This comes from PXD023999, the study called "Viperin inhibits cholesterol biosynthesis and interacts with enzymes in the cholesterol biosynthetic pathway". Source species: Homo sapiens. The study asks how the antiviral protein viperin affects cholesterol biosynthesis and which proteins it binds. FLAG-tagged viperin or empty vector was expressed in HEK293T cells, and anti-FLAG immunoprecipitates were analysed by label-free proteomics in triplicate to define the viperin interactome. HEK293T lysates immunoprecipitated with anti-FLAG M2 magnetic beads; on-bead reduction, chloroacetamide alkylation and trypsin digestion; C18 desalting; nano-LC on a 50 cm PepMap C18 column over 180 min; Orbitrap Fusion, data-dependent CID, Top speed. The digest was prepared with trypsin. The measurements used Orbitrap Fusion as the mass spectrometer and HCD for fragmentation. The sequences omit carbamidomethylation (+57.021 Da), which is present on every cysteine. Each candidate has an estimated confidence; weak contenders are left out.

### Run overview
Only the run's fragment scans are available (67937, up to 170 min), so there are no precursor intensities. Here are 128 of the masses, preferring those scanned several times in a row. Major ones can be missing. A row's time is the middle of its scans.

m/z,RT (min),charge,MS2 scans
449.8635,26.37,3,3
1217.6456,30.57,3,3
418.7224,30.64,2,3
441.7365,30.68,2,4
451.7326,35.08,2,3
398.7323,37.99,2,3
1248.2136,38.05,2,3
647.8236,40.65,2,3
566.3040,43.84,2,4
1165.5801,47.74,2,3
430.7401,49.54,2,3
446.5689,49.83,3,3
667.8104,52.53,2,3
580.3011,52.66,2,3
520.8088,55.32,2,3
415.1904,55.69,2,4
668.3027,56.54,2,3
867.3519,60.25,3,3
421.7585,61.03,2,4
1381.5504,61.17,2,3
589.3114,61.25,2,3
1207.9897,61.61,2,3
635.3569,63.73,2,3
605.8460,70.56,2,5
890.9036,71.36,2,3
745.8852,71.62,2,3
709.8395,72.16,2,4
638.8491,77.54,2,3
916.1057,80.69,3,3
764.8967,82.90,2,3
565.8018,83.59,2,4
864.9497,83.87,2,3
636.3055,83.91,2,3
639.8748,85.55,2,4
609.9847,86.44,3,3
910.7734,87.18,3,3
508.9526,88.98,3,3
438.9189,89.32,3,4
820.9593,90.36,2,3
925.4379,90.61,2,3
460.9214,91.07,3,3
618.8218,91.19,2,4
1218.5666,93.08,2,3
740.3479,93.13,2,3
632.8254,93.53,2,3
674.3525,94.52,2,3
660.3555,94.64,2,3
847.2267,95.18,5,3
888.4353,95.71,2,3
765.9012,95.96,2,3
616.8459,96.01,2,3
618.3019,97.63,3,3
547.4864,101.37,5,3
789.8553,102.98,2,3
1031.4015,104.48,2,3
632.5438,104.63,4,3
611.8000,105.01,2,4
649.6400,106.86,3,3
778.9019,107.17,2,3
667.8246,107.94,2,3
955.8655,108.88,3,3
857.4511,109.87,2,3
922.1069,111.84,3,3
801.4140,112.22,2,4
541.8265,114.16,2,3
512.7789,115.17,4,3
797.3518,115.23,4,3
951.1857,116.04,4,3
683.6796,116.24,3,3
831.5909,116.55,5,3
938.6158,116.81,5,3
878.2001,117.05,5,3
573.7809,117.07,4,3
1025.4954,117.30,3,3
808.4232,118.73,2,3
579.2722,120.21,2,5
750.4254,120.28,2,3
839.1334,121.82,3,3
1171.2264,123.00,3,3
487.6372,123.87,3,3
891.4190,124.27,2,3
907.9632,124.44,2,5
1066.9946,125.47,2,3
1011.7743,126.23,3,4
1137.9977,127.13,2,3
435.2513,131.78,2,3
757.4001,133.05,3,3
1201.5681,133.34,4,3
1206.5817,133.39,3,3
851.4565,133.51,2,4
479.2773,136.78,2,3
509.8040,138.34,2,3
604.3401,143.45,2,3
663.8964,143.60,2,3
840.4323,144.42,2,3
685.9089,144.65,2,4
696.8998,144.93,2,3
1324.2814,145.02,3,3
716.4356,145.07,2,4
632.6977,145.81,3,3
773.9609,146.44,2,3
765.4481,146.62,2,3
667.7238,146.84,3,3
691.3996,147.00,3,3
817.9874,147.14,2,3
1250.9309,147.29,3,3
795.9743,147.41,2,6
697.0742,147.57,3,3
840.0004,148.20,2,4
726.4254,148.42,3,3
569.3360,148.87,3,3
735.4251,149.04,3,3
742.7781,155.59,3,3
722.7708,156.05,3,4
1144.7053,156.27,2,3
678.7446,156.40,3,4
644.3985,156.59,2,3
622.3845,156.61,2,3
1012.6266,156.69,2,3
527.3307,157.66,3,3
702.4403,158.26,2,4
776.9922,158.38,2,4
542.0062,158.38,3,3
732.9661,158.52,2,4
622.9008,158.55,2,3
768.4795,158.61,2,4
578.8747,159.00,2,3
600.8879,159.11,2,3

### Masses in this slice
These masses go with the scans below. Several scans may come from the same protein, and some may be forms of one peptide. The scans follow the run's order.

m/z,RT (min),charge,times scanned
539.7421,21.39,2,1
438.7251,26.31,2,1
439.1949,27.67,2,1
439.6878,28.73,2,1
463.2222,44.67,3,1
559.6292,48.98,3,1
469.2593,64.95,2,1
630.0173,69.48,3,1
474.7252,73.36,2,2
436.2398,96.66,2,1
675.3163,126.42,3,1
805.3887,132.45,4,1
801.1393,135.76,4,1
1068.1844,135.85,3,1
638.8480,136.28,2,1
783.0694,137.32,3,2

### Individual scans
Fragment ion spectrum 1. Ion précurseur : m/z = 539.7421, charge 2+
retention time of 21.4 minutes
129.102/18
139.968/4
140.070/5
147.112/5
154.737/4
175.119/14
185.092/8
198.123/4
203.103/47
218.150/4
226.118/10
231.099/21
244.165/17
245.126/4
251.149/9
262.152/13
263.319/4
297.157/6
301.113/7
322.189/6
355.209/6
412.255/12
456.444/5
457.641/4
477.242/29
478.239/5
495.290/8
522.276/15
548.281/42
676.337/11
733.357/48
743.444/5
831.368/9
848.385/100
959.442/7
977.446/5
Suggested sequence: TEDGQASQSR - high, 99%
From: Zinc finger and BTB domain-containing protein 24 (ZBTB24, O43167)
Assigned peaks: 175.119: y1 | 203.103: a2 | 231.099: b2 | 245.126: y2-NH3 | 262.152: y2 | 301.113: internal DGQ | 477.242: y4 | 548.281: y5 | 676.337: y6 | 733.357: y7 | 831.368: y8-NH3 | 848.385: y8

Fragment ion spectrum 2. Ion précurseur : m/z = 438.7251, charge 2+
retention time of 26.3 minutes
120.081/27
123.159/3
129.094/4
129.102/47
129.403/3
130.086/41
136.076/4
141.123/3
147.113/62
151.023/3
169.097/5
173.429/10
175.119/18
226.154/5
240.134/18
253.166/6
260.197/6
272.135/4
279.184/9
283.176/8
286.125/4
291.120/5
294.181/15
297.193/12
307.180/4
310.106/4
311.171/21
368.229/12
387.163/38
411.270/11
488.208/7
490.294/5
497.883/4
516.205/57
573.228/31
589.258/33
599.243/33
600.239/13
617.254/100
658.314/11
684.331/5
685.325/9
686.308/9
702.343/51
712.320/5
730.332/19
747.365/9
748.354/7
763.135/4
Suggested sequence: RDDETIK - high, 99%
From: Lipid droplet-associated hydrolase (LDAH, Q9H6V9)
Assigned peaks: 129.102: y1-H2O | 130.086: y1-NH3 | 147.113: y1 | 260.197: y2 | 272.135: b2 | 387.163: b3 | 488.208: a4 | 516.205: b4 | 589.258: a5 | 599.243: b5-H2O | 617.254: b5 | 702.343: a6 | 712.320: b6-H2O | 730.332: b6

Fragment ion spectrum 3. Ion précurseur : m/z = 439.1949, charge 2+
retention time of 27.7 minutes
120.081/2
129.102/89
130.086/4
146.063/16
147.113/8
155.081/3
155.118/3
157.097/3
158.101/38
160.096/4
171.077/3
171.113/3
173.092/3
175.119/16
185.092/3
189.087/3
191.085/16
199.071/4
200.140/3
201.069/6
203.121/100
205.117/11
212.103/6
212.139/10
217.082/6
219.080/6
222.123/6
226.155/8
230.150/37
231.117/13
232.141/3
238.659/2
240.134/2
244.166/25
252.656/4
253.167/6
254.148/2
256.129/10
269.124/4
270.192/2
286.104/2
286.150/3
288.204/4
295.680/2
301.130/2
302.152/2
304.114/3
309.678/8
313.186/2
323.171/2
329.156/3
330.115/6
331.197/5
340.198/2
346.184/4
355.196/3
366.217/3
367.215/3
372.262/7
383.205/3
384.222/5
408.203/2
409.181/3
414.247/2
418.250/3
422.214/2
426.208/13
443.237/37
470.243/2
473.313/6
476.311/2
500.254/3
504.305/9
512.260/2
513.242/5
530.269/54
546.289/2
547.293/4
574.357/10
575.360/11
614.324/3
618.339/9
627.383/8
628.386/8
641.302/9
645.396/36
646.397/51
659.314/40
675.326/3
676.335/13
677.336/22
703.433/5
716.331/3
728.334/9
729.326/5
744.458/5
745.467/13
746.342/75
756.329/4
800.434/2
Suggested sequence: MSESPNGR - high, 99%
From: Lipid droplet-associated hydrolase (LDAH, Q9H6V9)
Assigned peaks: 175.119: y1 | 191.085: a2 | 201.069: b2-H2O | 219.080: b2 | 222.123: y4++ | 232.141: y2 | 269.124: internal PNG | 286.104: internal SES-H2O | 304.114: internal SES | 329.156: y3-NH3 | 330.115: b3-H2O | 346.184: y3 | 426.208: y4-NH3 | 443.237: y4 | 512.260: y5-H2O | 513.242: y5-NH3 | 530.269: y5 | 641.302: y6-H2O | 659.314: y6 | 728.334: y7-H2O | 746.342: y7

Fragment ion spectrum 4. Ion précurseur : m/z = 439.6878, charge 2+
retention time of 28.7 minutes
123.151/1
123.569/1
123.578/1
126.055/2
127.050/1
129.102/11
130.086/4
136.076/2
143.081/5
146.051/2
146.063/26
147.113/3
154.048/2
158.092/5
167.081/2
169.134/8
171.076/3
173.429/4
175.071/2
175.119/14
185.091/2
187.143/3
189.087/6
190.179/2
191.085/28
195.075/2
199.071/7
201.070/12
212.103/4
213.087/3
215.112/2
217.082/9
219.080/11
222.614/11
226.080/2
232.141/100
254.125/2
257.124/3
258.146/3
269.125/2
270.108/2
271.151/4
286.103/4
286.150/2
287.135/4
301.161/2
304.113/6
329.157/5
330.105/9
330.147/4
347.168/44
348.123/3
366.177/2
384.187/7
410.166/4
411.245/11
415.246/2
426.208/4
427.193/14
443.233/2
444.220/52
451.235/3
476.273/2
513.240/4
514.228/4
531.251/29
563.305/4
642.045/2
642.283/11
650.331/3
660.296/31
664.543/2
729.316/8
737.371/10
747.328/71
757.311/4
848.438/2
Compared with scan 3, the neutral mass is about 0.99 Da heavier. Shared peaks include that scan's b2, y1 and y2. Moved by the same mass, divided by the ion's charge: scan 3's y3 to 347.168, y4 to 444.220, y4++ to 222.614, y5 to 531.251, y6 to 660.296.
Suggested sequence: MSESPN(+0.98)GR - high, 99%
From: Lipid droplet-associated hydrolase (LDAH, Q9H6V9)
Assigned peaks: 158.092: y1-NH3 | 167.081: internal SP-H2O | 175.119: y1 | 185.091: internal SP | 189.087: internal SE-CO | 191.085: a2 | 199.071: internal SE-H2O | 201.070: b2-H2O | 213.087: internal PN(+0.98) | 215.112: y2-NH3 | 217.082: internal SE | 219.080: b2 | 222.614: y4++ | 232.141: y2 | 257.124: y5-H2O++ | 270.108: internal PN(+0.98)G | 286.103: internal SES-H2O | 304.113: internal SES | 329.157: y3-H2O | 347.168: y3 | 348.123: b3 | 426.208: y4-H2O | 427.193: y4-NH3 | 444.220: y4 | 513.240: y5-H2O | 514.228: y5-NH3 | 531.251: y5 | 642.283: y6-H2O | 660.296: y6 | 729.316: y7-H2O | 747.328: y7

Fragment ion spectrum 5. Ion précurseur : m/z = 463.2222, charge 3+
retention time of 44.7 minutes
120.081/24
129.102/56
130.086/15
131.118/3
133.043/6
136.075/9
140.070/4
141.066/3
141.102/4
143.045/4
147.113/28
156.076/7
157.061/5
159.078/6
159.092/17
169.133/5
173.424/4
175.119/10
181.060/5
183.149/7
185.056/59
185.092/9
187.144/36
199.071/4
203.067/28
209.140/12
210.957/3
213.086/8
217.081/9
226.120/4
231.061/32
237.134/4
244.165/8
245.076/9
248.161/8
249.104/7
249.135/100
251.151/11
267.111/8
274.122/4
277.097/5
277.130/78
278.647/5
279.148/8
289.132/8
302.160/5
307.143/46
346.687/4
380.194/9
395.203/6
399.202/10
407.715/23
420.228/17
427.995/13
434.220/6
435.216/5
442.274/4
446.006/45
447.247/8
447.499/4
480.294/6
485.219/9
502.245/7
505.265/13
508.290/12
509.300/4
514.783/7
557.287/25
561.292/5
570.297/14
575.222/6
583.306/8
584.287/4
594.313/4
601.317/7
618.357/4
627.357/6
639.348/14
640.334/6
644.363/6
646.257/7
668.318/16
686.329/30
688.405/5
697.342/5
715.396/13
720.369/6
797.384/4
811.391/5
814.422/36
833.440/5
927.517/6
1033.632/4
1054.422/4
Suggested sequence: DDETIKEHLCK - high, 99%
From: Lipid droplet-associated hydrolase (LDAH, Q9H6V9)
Assigned peaks: 129.102: y1-H2O | 130.086: y1-NH3 | 133.043: immonium C(cam) | 147.113: y1 | 203.067: a2 | 231.061: b2 | 279.148: y4++ | 289.132: y2-H2O | 307.143: y2 | 380.194: internal EHL | 395.203: internal KEH | 399.202: y6-NH3++ | 407.715: y6++ | 420.228: y3 | 508.290: internal IKEH | 514.783: y8++ | 557.287: y4 | 570.297: y9-H2O++ | 668.318: y5-H2O | 686.329: y5 | 814.422: y6 | 927.517: y7

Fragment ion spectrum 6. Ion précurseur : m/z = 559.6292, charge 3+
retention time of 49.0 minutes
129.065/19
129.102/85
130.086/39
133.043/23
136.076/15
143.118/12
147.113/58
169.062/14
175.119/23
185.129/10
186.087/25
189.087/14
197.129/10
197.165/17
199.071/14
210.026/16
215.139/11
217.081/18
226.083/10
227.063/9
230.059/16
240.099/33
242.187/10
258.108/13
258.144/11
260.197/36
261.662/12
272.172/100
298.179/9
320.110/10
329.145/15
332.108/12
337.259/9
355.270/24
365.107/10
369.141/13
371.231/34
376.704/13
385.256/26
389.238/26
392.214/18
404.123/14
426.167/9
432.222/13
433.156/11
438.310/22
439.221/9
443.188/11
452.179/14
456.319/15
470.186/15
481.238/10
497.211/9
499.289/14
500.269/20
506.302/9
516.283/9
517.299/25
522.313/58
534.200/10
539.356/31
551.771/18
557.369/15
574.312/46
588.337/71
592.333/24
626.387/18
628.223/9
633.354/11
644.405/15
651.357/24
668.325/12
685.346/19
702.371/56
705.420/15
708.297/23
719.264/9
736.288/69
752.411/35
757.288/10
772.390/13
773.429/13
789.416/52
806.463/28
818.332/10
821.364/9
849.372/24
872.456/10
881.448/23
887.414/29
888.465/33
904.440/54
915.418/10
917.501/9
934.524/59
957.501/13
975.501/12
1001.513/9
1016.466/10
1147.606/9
Suggested sequence: KILTTSEDSNAQEIK - high, 99%
From: Lipid droplet-associated hydrolase (LDAH, Q9H6V9)
Assigned peaks: 129.102: y1-H2O | 130.086: y1-NH3 | 147.113: y1 | 242.187: b2 | 260.197: y2 | 329.145: internal AQE | 332.108: internal SED | 337.259: b3-H2O | 355.270: b3 | 371.231: y3-H2O | 389.238: y3 | 433.156: internal TSED | 438.310: b4-H2O | 443.188: internal NAQE | 456.319: b4 | 499.289: y4-H2O | 500.269: y4-NH3 | 517.299: y4 | 539.356: b5-H2O | 557.369: b5 | 588.337: y5 | 626.387: b6-H2O | 644.405: b6 | 685.346: y6-NH3 | 702.371: y6 | 772.390: y7-NH3 | 789.416: y7 | 887.414: y8-NH3 | 888.465: b8 | 904.440: y8 | 957.501: b9-H2O | 975.501: b9 | 1016.466: y9-NH3

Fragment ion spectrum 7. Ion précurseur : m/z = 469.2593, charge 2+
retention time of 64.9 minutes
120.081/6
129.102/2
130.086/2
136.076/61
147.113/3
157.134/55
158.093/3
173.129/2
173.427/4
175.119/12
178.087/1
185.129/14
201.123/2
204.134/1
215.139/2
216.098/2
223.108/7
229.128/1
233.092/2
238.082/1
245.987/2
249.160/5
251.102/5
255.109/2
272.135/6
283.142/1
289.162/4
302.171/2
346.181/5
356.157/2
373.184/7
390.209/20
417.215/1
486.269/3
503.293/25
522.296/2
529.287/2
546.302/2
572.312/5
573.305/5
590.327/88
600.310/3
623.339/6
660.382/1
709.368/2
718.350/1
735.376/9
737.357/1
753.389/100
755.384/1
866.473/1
Suggested sequence: ALYSLTNR - high, 99%
From: Lipid droplet-associated hydrolase (LDAH, Q9H6V9)
Assigned peaks: 136.076: immonium Y | 157.134: a2 | 158.093: y1-NH3 | 173.129: internal SL-CO | 175.119: y1 | 185.129: b2 | 201.123: internal SL | 215.139: internal LT | 216.098: internal TN | 223.108: internal YS-CO | 233.092: internal YS-H2O | 251.102: internal YS | 272.135: y2-NH3 | 289.162: y2 | 302.171: internal SLT | 373.184: y3-NH3 | 390.209: y3 | 417.215: b4-H2O | 486.269: y4-NH3 | 503.293: y4 | 572.312: y5-H2O | 573.305: y5-NH3 | 590.327: y5 | 735.376: y6-H2O | 753.389: y6 | 866.473: y7

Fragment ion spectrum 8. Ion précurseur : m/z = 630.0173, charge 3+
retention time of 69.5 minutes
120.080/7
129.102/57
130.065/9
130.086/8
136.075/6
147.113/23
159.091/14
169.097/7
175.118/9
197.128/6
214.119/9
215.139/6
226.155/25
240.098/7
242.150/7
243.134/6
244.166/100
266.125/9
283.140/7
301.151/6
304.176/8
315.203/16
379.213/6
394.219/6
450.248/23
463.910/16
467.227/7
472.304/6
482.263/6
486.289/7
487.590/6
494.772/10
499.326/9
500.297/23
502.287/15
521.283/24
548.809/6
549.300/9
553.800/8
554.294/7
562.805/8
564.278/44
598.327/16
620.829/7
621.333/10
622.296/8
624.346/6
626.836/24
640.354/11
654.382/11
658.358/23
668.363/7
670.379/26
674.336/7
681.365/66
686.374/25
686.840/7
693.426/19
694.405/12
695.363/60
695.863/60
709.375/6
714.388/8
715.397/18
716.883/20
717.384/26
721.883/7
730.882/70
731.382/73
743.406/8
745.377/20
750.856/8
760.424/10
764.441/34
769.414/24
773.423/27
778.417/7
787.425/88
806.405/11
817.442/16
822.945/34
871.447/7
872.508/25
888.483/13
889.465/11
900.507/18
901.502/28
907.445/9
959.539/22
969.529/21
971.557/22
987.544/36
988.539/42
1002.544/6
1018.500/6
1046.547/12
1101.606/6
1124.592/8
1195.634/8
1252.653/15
Suggested sequence: RFPVWTISHAGHALAPK - high, 99%
From: Lipid droplet-associated hydrolase (LDAH, Q9H6V9)
Assigned peaks: 120.080: immonium F | 129.102: y1-H2O | 130.086: y1-NH3 | 147.113: y1 | 159.091: immonium W | 169.097: internal AP | 197.128: internal PV | 215.139: internal TI | 226.155: y2-H2O | 244.166: y2 | 266.125: internal HAG | 304.176: b2 | 315.203: y3 | 394.219: b6++ | 472.304: a4 | 494.772: y10++ | 499.326: y5 | 500.297: b4 | 553.800: b9-H2O++ | 554.294: b9-NH3++ | 562.805: b9++ | 598.327: b10++ | 624.346: prec-NH3+++ | 626.836: b11++ | 668.363: b5-H2O | 686.374: b5 | 686.840: b12-NH3++ | 695.363: b12++ | 695.863: b12++ M+1 | 721.883: b13-H2O++ | 730.882: b13++ | 731.382: b13++ M+1 | 764.441: y8 | 769.414: b6-H2O | 778.417: b14-H2O++ | 787.425: b6 | 822.945: b15++ | 900.507: b7 | 901.502: y9 | 969.529: b8-H2O | 987.544: b8 | 988.539: y10 | 1101.606: y11 | 1124.592: b9 | 1195.634: b10 | 1252.653: b11

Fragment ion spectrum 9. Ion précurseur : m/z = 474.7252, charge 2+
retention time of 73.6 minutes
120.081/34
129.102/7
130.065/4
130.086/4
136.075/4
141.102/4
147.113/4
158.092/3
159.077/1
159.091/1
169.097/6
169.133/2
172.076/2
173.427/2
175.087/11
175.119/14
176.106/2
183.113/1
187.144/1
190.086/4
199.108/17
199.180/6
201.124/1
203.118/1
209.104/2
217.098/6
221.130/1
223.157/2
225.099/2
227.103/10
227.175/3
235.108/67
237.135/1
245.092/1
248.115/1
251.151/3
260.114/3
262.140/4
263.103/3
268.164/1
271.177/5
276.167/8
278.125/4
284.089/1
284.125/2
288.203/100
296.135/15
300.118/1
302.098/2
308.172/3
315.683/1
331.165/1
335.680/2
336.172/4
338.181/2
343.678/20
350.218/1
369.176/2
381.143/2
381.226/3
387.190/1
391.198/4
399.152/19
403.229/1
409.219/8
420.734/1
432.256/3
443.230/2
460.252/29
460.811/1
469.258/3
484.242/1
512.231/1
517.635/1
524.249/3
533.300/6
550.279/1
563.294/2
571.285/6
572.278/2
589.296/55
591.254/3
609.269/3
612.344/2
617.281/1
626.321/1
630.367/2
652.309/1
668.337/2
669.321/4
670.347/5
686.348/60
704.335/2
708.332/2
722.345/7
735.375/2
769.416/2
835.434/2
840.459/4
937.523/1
Suggested sequence: DFPEGDIR - high, 99%
From: Lipid droplet-associated hydrolase (LDAH, Q9H6V9)
Assigned peaks: 120.081: immonium F | 158.092: y1-NH3 | 175.119: y1 | 199.108: internal PE-CO | 227.103: internal PE | 235.108: a2 | 245.092: b2-H2O | 263.103: b2 | 271.177: y2-NH3 | 284.089: internal EGD-H2O | 284.125: internal PEG | 288.203: y2 | 302.098: internal EGD | 343.678: y6++ | 399.152: internal PEGD | 403.229: y3 | 443.230: y4-NH3 | 460.252: y4 | 571.285: y5-H2O | 589.296: y5 | 668.337: y6-H2O | 669.321: y6-NH3 | 686.348: y6

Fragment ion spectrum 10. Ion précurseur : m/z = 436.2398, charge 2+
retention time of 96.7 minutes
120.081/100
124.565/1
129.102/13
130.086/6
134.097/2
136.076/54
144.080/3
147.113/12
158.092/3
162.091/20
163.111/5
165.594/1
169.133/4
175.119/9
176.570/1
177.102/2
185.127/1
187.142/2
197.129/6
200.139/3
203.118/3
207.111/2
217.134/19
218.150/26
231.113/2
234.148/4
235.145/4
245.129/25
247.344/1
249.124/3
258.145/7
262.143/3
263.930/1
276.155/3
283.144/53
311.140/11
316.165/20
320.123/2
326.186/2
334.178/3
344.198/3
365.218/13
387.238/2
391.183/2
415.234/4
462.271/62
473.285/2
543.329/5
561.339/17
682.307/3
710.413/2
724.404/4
Suggested sequence: FYVPFAK - high, 99%
From: Lipid droplet-associated hydrolase (LDAH, Q9H6V9)
Assigned peaks: 120.081: immonium F | 129.102: y1-H2O | 130.086: y1-NH3 | 136.076: immonium Y | 147.113: y1 | 169.133: internal VP-CO | 197.129: internal VP | 200.139: y2-H2O | 217.134: internal PF-CO | 218.150: y2 | 245.129: internal PF | 283.144: a2 | 311.140: b2 | 316.165: internal PFA | 344.198: internal VPF | 365.218: y3 | 415.234: internal VPFA | 462.271: y4 | 561.339: y5 | 724.404: y6

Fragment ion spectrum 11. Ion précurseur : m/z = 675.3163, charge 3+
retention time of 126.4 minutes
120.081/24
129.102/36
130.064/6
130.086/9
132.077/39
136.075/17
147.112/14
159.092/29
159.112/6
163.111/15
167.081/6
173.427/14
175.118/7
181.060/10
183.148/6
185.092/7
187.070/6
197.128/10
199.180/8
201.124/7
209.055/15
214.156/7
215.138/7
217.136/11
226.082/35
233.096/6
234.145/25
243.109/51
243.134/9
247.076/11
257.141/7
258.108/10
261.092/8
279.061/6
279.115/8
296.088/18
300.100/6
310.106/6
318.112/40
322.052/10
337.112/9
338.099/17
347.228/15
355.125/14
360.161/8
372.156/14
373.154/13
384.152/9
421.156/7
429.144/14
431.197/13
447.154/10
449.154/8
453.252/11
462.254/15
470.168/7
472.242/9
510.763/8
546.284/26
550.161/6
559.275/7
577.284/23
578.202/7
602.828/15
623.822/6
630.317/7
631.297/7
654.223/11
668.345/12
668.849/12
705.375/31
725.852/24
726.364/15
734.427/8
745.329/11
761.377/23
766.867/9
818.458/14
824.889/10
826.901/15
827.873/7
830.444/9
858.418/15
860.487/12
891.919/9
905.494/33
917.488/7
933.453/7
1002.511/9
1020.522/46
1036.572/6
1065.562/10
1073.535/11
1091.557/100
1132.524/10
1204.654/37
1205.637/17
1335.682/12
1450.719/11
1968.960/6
Suggested sequence: NQEMADMIADSLKDDLSK - high, 99%
From: Lipid droplet-associated hydrolase (LDAH, Q9H6V9)
Assigned peaks: 129.102: y1-H2O | 130.086: y1-NH3 | 147.112: y1 | 187.070: internal AD | 201.124: internal SL | 226.082: b2-NH3 | 233.096: internal EM-CO | 234.145: y2 | 243.109: b2 | 247.076: internal DM | 258.108: internal QE | 261.092: internal EM | 318.112: internal MAD | 347.228: y3 | 355.125: b3-NH3 | 360.161: internal DMI | 372.156: b3 | 431.197: internal ADMI | 447.154: internal EMAD | 449.154: internal MADM | 453.252: y8++ | 462.254: y4 | 472.242: internal LKDD | 510.763: y9++ | 546.284: y10++ | 559.275: y5-H2O | 577.284: y5 | 602.828: y11++ | 668.345: y12++ | 668.849: y12++ M+1 | 705.375: y6 | 725.852: y13++ | 761.377: y14++ | 818.458: y7 | 826.901: y15++ | 905.494: y8 | 1002.511: y9-H2O | 1020.522: y9 | 1073.535: y10-H2O | 1091.557: y10 | 1204.654: y11 | 1335.682: y12 | 1450.719: y13

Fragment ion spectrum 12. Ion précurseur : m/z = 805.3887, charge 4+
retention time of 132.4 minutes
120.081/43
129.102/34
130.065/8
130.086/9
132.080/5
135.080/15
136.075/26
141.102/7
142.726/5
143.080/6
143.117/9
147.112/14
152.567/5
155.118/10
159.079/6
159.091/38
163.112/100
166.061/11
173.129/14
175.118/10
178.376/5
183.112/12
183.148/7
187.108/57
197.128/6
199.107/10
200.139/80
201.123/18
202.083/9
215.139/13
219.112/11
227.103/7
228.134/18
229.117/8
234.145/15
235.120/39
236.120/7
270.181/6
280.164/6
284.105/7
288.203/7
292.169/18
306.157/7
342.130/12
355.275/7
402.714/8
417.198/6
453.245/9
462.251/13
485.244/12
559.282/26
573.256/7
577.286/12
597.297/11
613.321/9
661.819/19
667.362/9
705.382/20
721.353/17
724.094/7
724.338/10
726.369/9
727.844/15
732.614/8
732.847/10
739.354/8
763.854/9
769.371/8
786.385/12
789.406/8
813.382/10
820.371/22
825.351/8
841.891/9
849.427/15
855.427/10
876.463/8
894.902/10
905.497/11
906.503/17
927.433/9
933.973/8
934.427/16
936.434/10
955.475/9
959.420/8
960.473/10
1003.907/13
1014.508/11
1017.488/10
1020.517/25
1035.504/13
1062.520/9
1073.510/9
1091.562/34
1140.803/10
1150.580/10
Suggested sequence: NIPHAFITHFNQEMADM(+15.99)IADSLKDDLSK picked at isotope +1 - medium, 65%; or NIPHAFITHFNQEM(+15.99)ADMIADSLKDDLSK picked at isotope +1 - very low, 15%
The doubt is over which residue is modified.
From: Lipid droplet-associated hydrolase (LDAH, Q9H6V9)
Assigned peaks under the best match: 120.081: immonium F | 129.102: y1-H2O | 130.086: y1-NH3 | 147.112: y1 | 200.139: a2 | 228.134: b2 | 234.145: y2 | 306.157: internal PHA | 453.245: y8++ | 462.251: b4 | 559.282: y5-H2O | 577.286: y5 | 667.362: internal PHAFIT | 705.382: y6 | 724.094: y25++++ | 769.371: y14++ | 876.463: b8-H2O | 905.497: y8 | 906.503: y8 M+1 | 1014.508: b9-NH3 | 1020.517: y9 | 1091.562: y10

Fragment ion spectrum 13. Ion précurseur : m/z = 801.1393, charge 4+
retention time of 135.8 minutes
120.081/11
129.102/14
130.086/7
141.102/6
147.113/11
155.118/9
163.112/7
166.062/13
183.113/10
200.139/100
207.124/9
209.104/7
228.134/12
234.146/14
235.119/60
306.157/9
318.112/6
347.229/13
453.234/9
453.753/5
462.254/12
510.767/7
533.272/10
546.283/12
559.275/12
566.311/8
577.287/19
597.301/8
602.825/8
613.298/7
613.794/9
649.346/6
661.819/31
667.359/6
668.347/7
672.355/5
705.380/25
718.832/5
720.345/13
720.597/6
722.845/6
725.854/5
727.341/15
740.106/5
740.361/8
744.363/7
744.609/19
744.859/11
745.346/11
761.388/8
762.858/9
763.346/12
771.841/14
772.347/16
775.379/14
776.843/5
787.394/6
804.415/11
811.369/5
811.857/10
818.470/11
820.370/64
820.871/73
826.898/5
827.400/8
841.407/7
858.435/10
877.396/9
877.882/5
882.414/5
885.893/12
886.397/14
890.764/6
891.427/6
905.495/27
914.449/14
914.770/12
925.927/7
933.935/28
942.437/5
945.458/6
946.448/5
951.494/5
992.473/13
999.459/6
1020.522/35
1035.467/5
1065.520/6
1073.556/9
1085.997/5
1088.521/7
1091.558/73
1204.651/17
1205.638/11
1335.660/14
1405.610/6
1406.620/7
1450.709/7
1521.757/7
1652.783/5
Against scan 11, the neutral mass is about 1177.60 Da heavier. Recurring here: scan 11's y11, y11++, y12, y12++, y13, y13++, y14++ and y15++.
Suggested sequence: NIPHAFITHFNQEMADMIADSLKDDLSK - high, 99%
From: Lipid droplet-associated hydrolase (LDAH, Q9H6V9)
Assigned peaks: 120.081: immonium F | 129.102: y1-H2O | 130.086: y1-NH3 | 147.113: y1 | 200.139: a2 | 207.124: internal PH-CO | 209.104: internal HA | 228.134: b2 | 234.146: y2 | 235.119: internal PH | 306.157: internal PHA | 318.112: internal MAD | 347.229: y3 | 462.254: b4 | 510.767: y9++ | 546.283: y10++ | 559.275: y5-H2O | 566.311: internal PHAFI | 577.287: y5 | 602.825: y11++ | 667.359: internal PHAFIT | 668.347: y12++ | 705.380: y6 | 725.854: y13++ | 744.363: y26++++ | 744.609: y26++++ M+1 | 744.859: y26++++ M+2 | 761.388: y14++ | 775.379: b13++ | 818.470: y7 | 826.898: y15++ | 827.400: y15++ M+1 | 841.407: y22+++ | 882.414: y16-H2O++ | 891.427: y16++ | 905.495: y8 | 933.935: b16++ | 946.448: y17-H2O++ | 999.459: b17++ | 1020.522: y9 | 1073.556: y10-H2O | 1085.997: y19++ | 1091.558: y10 | 1204.651: y11 | 1335.660: y12 | 1450.709: y13 | 1521.757: y14 | 1652.783: y15

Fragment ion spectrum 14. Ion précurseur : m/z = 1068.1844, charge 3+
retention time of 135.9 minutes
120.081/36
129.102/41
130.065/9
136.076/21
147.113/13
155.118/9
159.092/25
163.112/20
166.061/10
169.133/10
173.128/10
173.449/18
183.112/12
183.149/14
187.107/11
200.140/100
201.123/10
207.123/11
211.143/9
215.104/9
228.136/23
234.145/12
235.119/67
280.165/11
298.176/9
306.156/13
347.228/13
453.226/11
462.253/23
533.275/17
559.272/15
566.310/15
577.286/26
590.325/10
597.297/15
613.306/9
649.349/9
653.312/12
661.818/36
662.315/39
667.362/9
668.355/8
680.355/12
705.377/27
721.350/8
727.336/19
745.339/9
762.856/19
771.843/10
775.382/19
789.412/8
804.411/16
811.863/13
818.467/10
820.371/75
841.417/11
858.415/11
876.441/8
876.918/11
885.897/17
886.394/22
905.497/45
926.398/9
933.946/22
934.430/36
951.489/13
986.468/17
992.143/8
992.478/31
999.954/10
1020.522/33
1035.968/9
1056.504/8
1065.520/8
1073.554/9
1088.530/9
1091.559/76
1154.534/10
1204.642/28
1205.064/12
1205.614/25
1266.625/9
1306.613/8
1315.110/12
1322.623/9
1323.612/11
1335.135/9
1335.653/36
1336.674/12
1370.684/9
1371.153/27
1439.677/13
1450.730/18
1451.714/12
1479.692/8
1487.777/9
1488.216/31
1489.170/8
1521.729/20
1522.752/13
Suggested sequence: NIPHAFITHFNQEMADMIADSLKDDLSK picked at isotope +1 - high, 99%
From: Lipid droplet-associated hydrolase (LDAH, Q9H6V9)
Assigned peaks: 120.081: immonium F | 129.102: y1-H2O | 147.113: y1 | 200.140: a2 | 228.136: b2 | 234.145: y2 | 306.156: internal PHA | 347.228: y3 | 453.226: internal PHAF | 462.253: b4 | 533.275: b5 | 559.272: y5-H2O | 566.310: internal PHAFI | 577.286: y5 | 667.362: internal PHAFIT | 668.355: y12++ | 680.355: b6 | 705.377: y6 | 775.382: b13++ | 818.467: y7 | 905.497: y8 | 933.946: b16++ | 992.143: y26+++ | 992.478: y26+++ M+1 | 1020.522: y9 | 1073.554: y10-H2O | 1091.559: y10 | 1154.534: y20++ | 1204.642: y11 | 1205.064: y21++ | 1335.135: y23++ | 1450.730: y13 | 1521.729: y14

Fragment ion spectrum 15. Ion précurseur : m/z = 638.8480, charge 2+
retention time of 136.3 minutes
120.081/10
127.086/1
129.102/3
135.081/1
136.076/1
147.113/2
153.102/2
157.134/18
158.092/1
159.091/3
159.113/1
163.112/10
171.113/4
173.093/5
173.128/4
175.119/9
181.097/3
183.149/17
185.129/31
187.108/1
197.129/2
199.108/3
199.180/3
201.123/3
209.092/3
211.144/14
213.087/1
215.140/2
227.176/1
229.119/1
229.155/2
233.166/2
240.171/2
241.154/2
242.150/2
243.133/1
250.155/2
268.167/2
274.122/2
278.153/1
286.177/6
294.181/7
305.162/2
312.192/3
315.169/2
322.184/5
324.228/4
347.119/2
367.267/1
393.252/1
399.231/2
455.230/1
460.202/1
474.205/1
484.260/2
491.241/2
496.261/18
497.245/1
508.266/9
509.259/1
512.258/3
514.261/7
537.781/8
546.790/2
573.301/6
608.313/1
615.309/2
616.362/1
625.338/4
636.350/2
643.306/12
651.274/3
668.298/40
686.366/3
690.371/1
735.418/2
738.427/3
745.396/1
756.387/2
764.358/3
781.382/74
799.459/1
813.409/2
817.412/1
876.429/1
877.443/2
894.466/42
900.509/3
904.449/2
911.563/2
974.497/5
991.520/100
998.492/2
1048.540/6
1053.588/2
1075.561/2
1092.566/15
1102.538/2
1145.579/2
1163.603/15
Suggested sequence: IATPLLCWFR - high, 99%
From: Lipid droplet-associated hydrolase (LDAH, Q9H6V9)
Assigned peaks: 120.081: immonium F | 157.134: a2 | 158.092: y1-NH3 | 159.091: immonium W | 171.113: internal TP-CO | 173.093: internal AT | 175.119: y1 | 181.097: internal TP-H2O | 183.149: internal PL-CO | 185.129: b2 | 199.108: internal TP | 199.180: internal LL-CO | 211.144: internal PL | 227.176: internal LL | 268.167: b3-H2O | 274.122: internal LC | 286.177: b3 | 294.181: internal TPL-H2O | 305.162: y2-NH3 | 312.192: internal TPL | 322.184: y2 | 324.228: internal PLL | 347.119: internal CW | 460.202: internal LCW | 484.260: internal PLLC | 491.241: y3-NH3 | 496.261: y7++ | 508.266: y3 | 537.781: y8-H2O++ | 546.790: y8++ | 573.301: y9-H2O++ | 651.274: y4-NH3 | 668.298: y4 | 764.358: y5-NH3 | 781.382: y5 | 817.412: internal PLLCWF | 877.443: y6-NH3 | 894.466: y6 | 974.497: y7-NH3 | 991.520: y7 | 1092.566: y8 | 1163.603: y9

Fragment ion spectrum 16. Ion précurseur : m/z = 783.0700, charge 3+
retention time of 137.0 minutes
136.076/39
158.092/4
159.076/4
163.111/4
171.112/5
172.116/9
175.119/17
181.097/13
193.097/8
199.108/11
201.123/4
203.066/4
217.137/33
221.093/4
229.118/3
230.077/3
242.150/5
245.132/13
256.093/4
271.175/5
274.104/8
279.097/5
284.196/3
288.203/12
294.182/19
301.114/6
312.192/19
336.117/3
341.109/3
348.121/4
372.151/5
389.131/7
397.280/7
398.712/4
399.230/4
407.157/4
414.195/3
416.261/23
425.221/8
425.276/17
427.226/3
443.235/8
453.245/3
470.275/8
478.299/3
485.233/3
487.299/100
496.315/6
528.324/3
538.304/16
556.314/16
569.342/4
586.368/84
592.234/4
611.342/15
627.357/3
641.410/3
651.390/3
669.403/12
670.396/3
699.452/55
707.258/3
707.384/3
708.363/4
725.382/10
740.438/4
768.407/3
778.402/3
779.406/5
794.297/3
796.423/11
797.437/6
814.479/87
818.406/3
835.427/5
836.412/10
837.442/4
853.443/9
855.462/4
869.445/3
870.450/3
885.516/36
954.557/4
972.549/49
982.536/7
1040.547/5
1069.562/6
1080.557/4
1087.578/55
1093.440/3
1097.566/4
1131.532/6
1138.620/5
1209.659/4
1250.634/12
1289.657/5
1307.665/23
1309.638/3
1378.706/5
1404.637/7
Suggested sequence: MLPTIIADNAGYDSADLVAQLR - high, 99%
From: T-complex protein 1 subunit beta (CCT2, P78371)
Assigned peaks: 136.076: immonium Y | 158.092: y1-NH3 | 159.076: internal SA | 171.112: internal VA | 175.119: y1 | 181.097: internal PT-H2O | 193.097: internal GY-CO | 199.108: internal PT | 201.123: internal DL-CO | 203.066: internal DS | 217.137: a2 | 221.093: internal GY | 229.118: internal DL | 230.077: internal DN | 242.150: internal QL | 245.132: b2 | 256.093: internal DSA-H2O | 271.175: y2-NH3 | 274.104: internal DSA | 279.097: internal YD | 284.196: internal LVA | 288.203: y2 | 294.182: internal LPT-H2O | 301.114: internal ADN | 312.192: internal LPT | 336.117: internal GYD | 372.151: internal ADNA | 389.131: internal DSAD | 407.157: internal AGYD | 416.261: y3 | 425.221: b4-H2O | 425.276: internal LPTI | 443.235: b4 | 470.275: y4-NH3 | 487.299: y4 | 496.315: internal PTIIA | 528.324: a5 | 538.304: b5-H2O | 556.314: b5 | 569.342: y5-NH3 | 586.368: y5 | 611.342: internal PTIIAD | 641.410: a6 | 651.390: b6-H2O | 669.403: b6 | 699.452: y6 | 740.438: b7 | 814.479: y7 | 855.462: b8 | 885.516: y8 | 972.549: y9 | 1040.547: b10 | 1069.562: y10-H2O | 1087.578: y10 | 1097.566: b11 | 1250.634: y11 | 1289.657: y12-H2O | 1307.665: y12 | 1378.706: y13

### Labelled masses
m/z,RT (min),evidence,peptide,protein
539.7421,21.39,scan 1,TEDGQASQSR,ZBTB24
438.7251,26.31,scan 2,RDDETIK,LDAH
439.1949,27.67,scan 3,MSESPNGR,LDAH
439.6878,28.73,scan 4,MSESPN(+0.98)GR,LDAH
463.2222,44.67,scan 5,DDETIKEHLCK,LDAH
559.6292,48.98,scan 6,KILTTSEDSNAQEIK,LDAH
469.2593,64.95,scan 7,ALYSLTNR,LDAH
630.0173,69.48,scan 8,RFPVWTISHAGHALAPK,LDAH
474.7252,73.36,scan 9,DFPEGDIR,LDAH
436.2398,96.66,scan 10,FYVPFAK,LDAH
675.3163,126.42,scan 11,NQEMADMIADSLKDDLSK,LDAH
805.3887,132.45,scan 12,NIPHAFITHFNQEMADM(+15.99)IADSLKDDLSK picked at isotope +1 (site uncertain),LDAH
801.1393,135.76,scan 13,NIPHAFITHFNQEMADMIADSLKDDLSK,LDAH
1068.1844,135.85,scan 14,NIPHAFITHFNQEMADMIADSLKDDLSK picked at isotope +1,LDAH
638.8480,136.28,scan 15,IATPLLCWFR,LDAH
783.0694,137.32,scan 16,MLPTIIADNAGYDSADLVAQLR,CCT2

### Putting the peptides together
- Scans 2, 3, 4, 5, 6, 7, 8, 9, 10, 11, 12, 13, 14 and 15: 11 peptides of Lipid droplet-associated hydrolase (LDAH, Q9H6V9). These scans cover residues 59-90, 93-107, 170-187, 251-262, 285-292 and 297-324 of its 325 residues.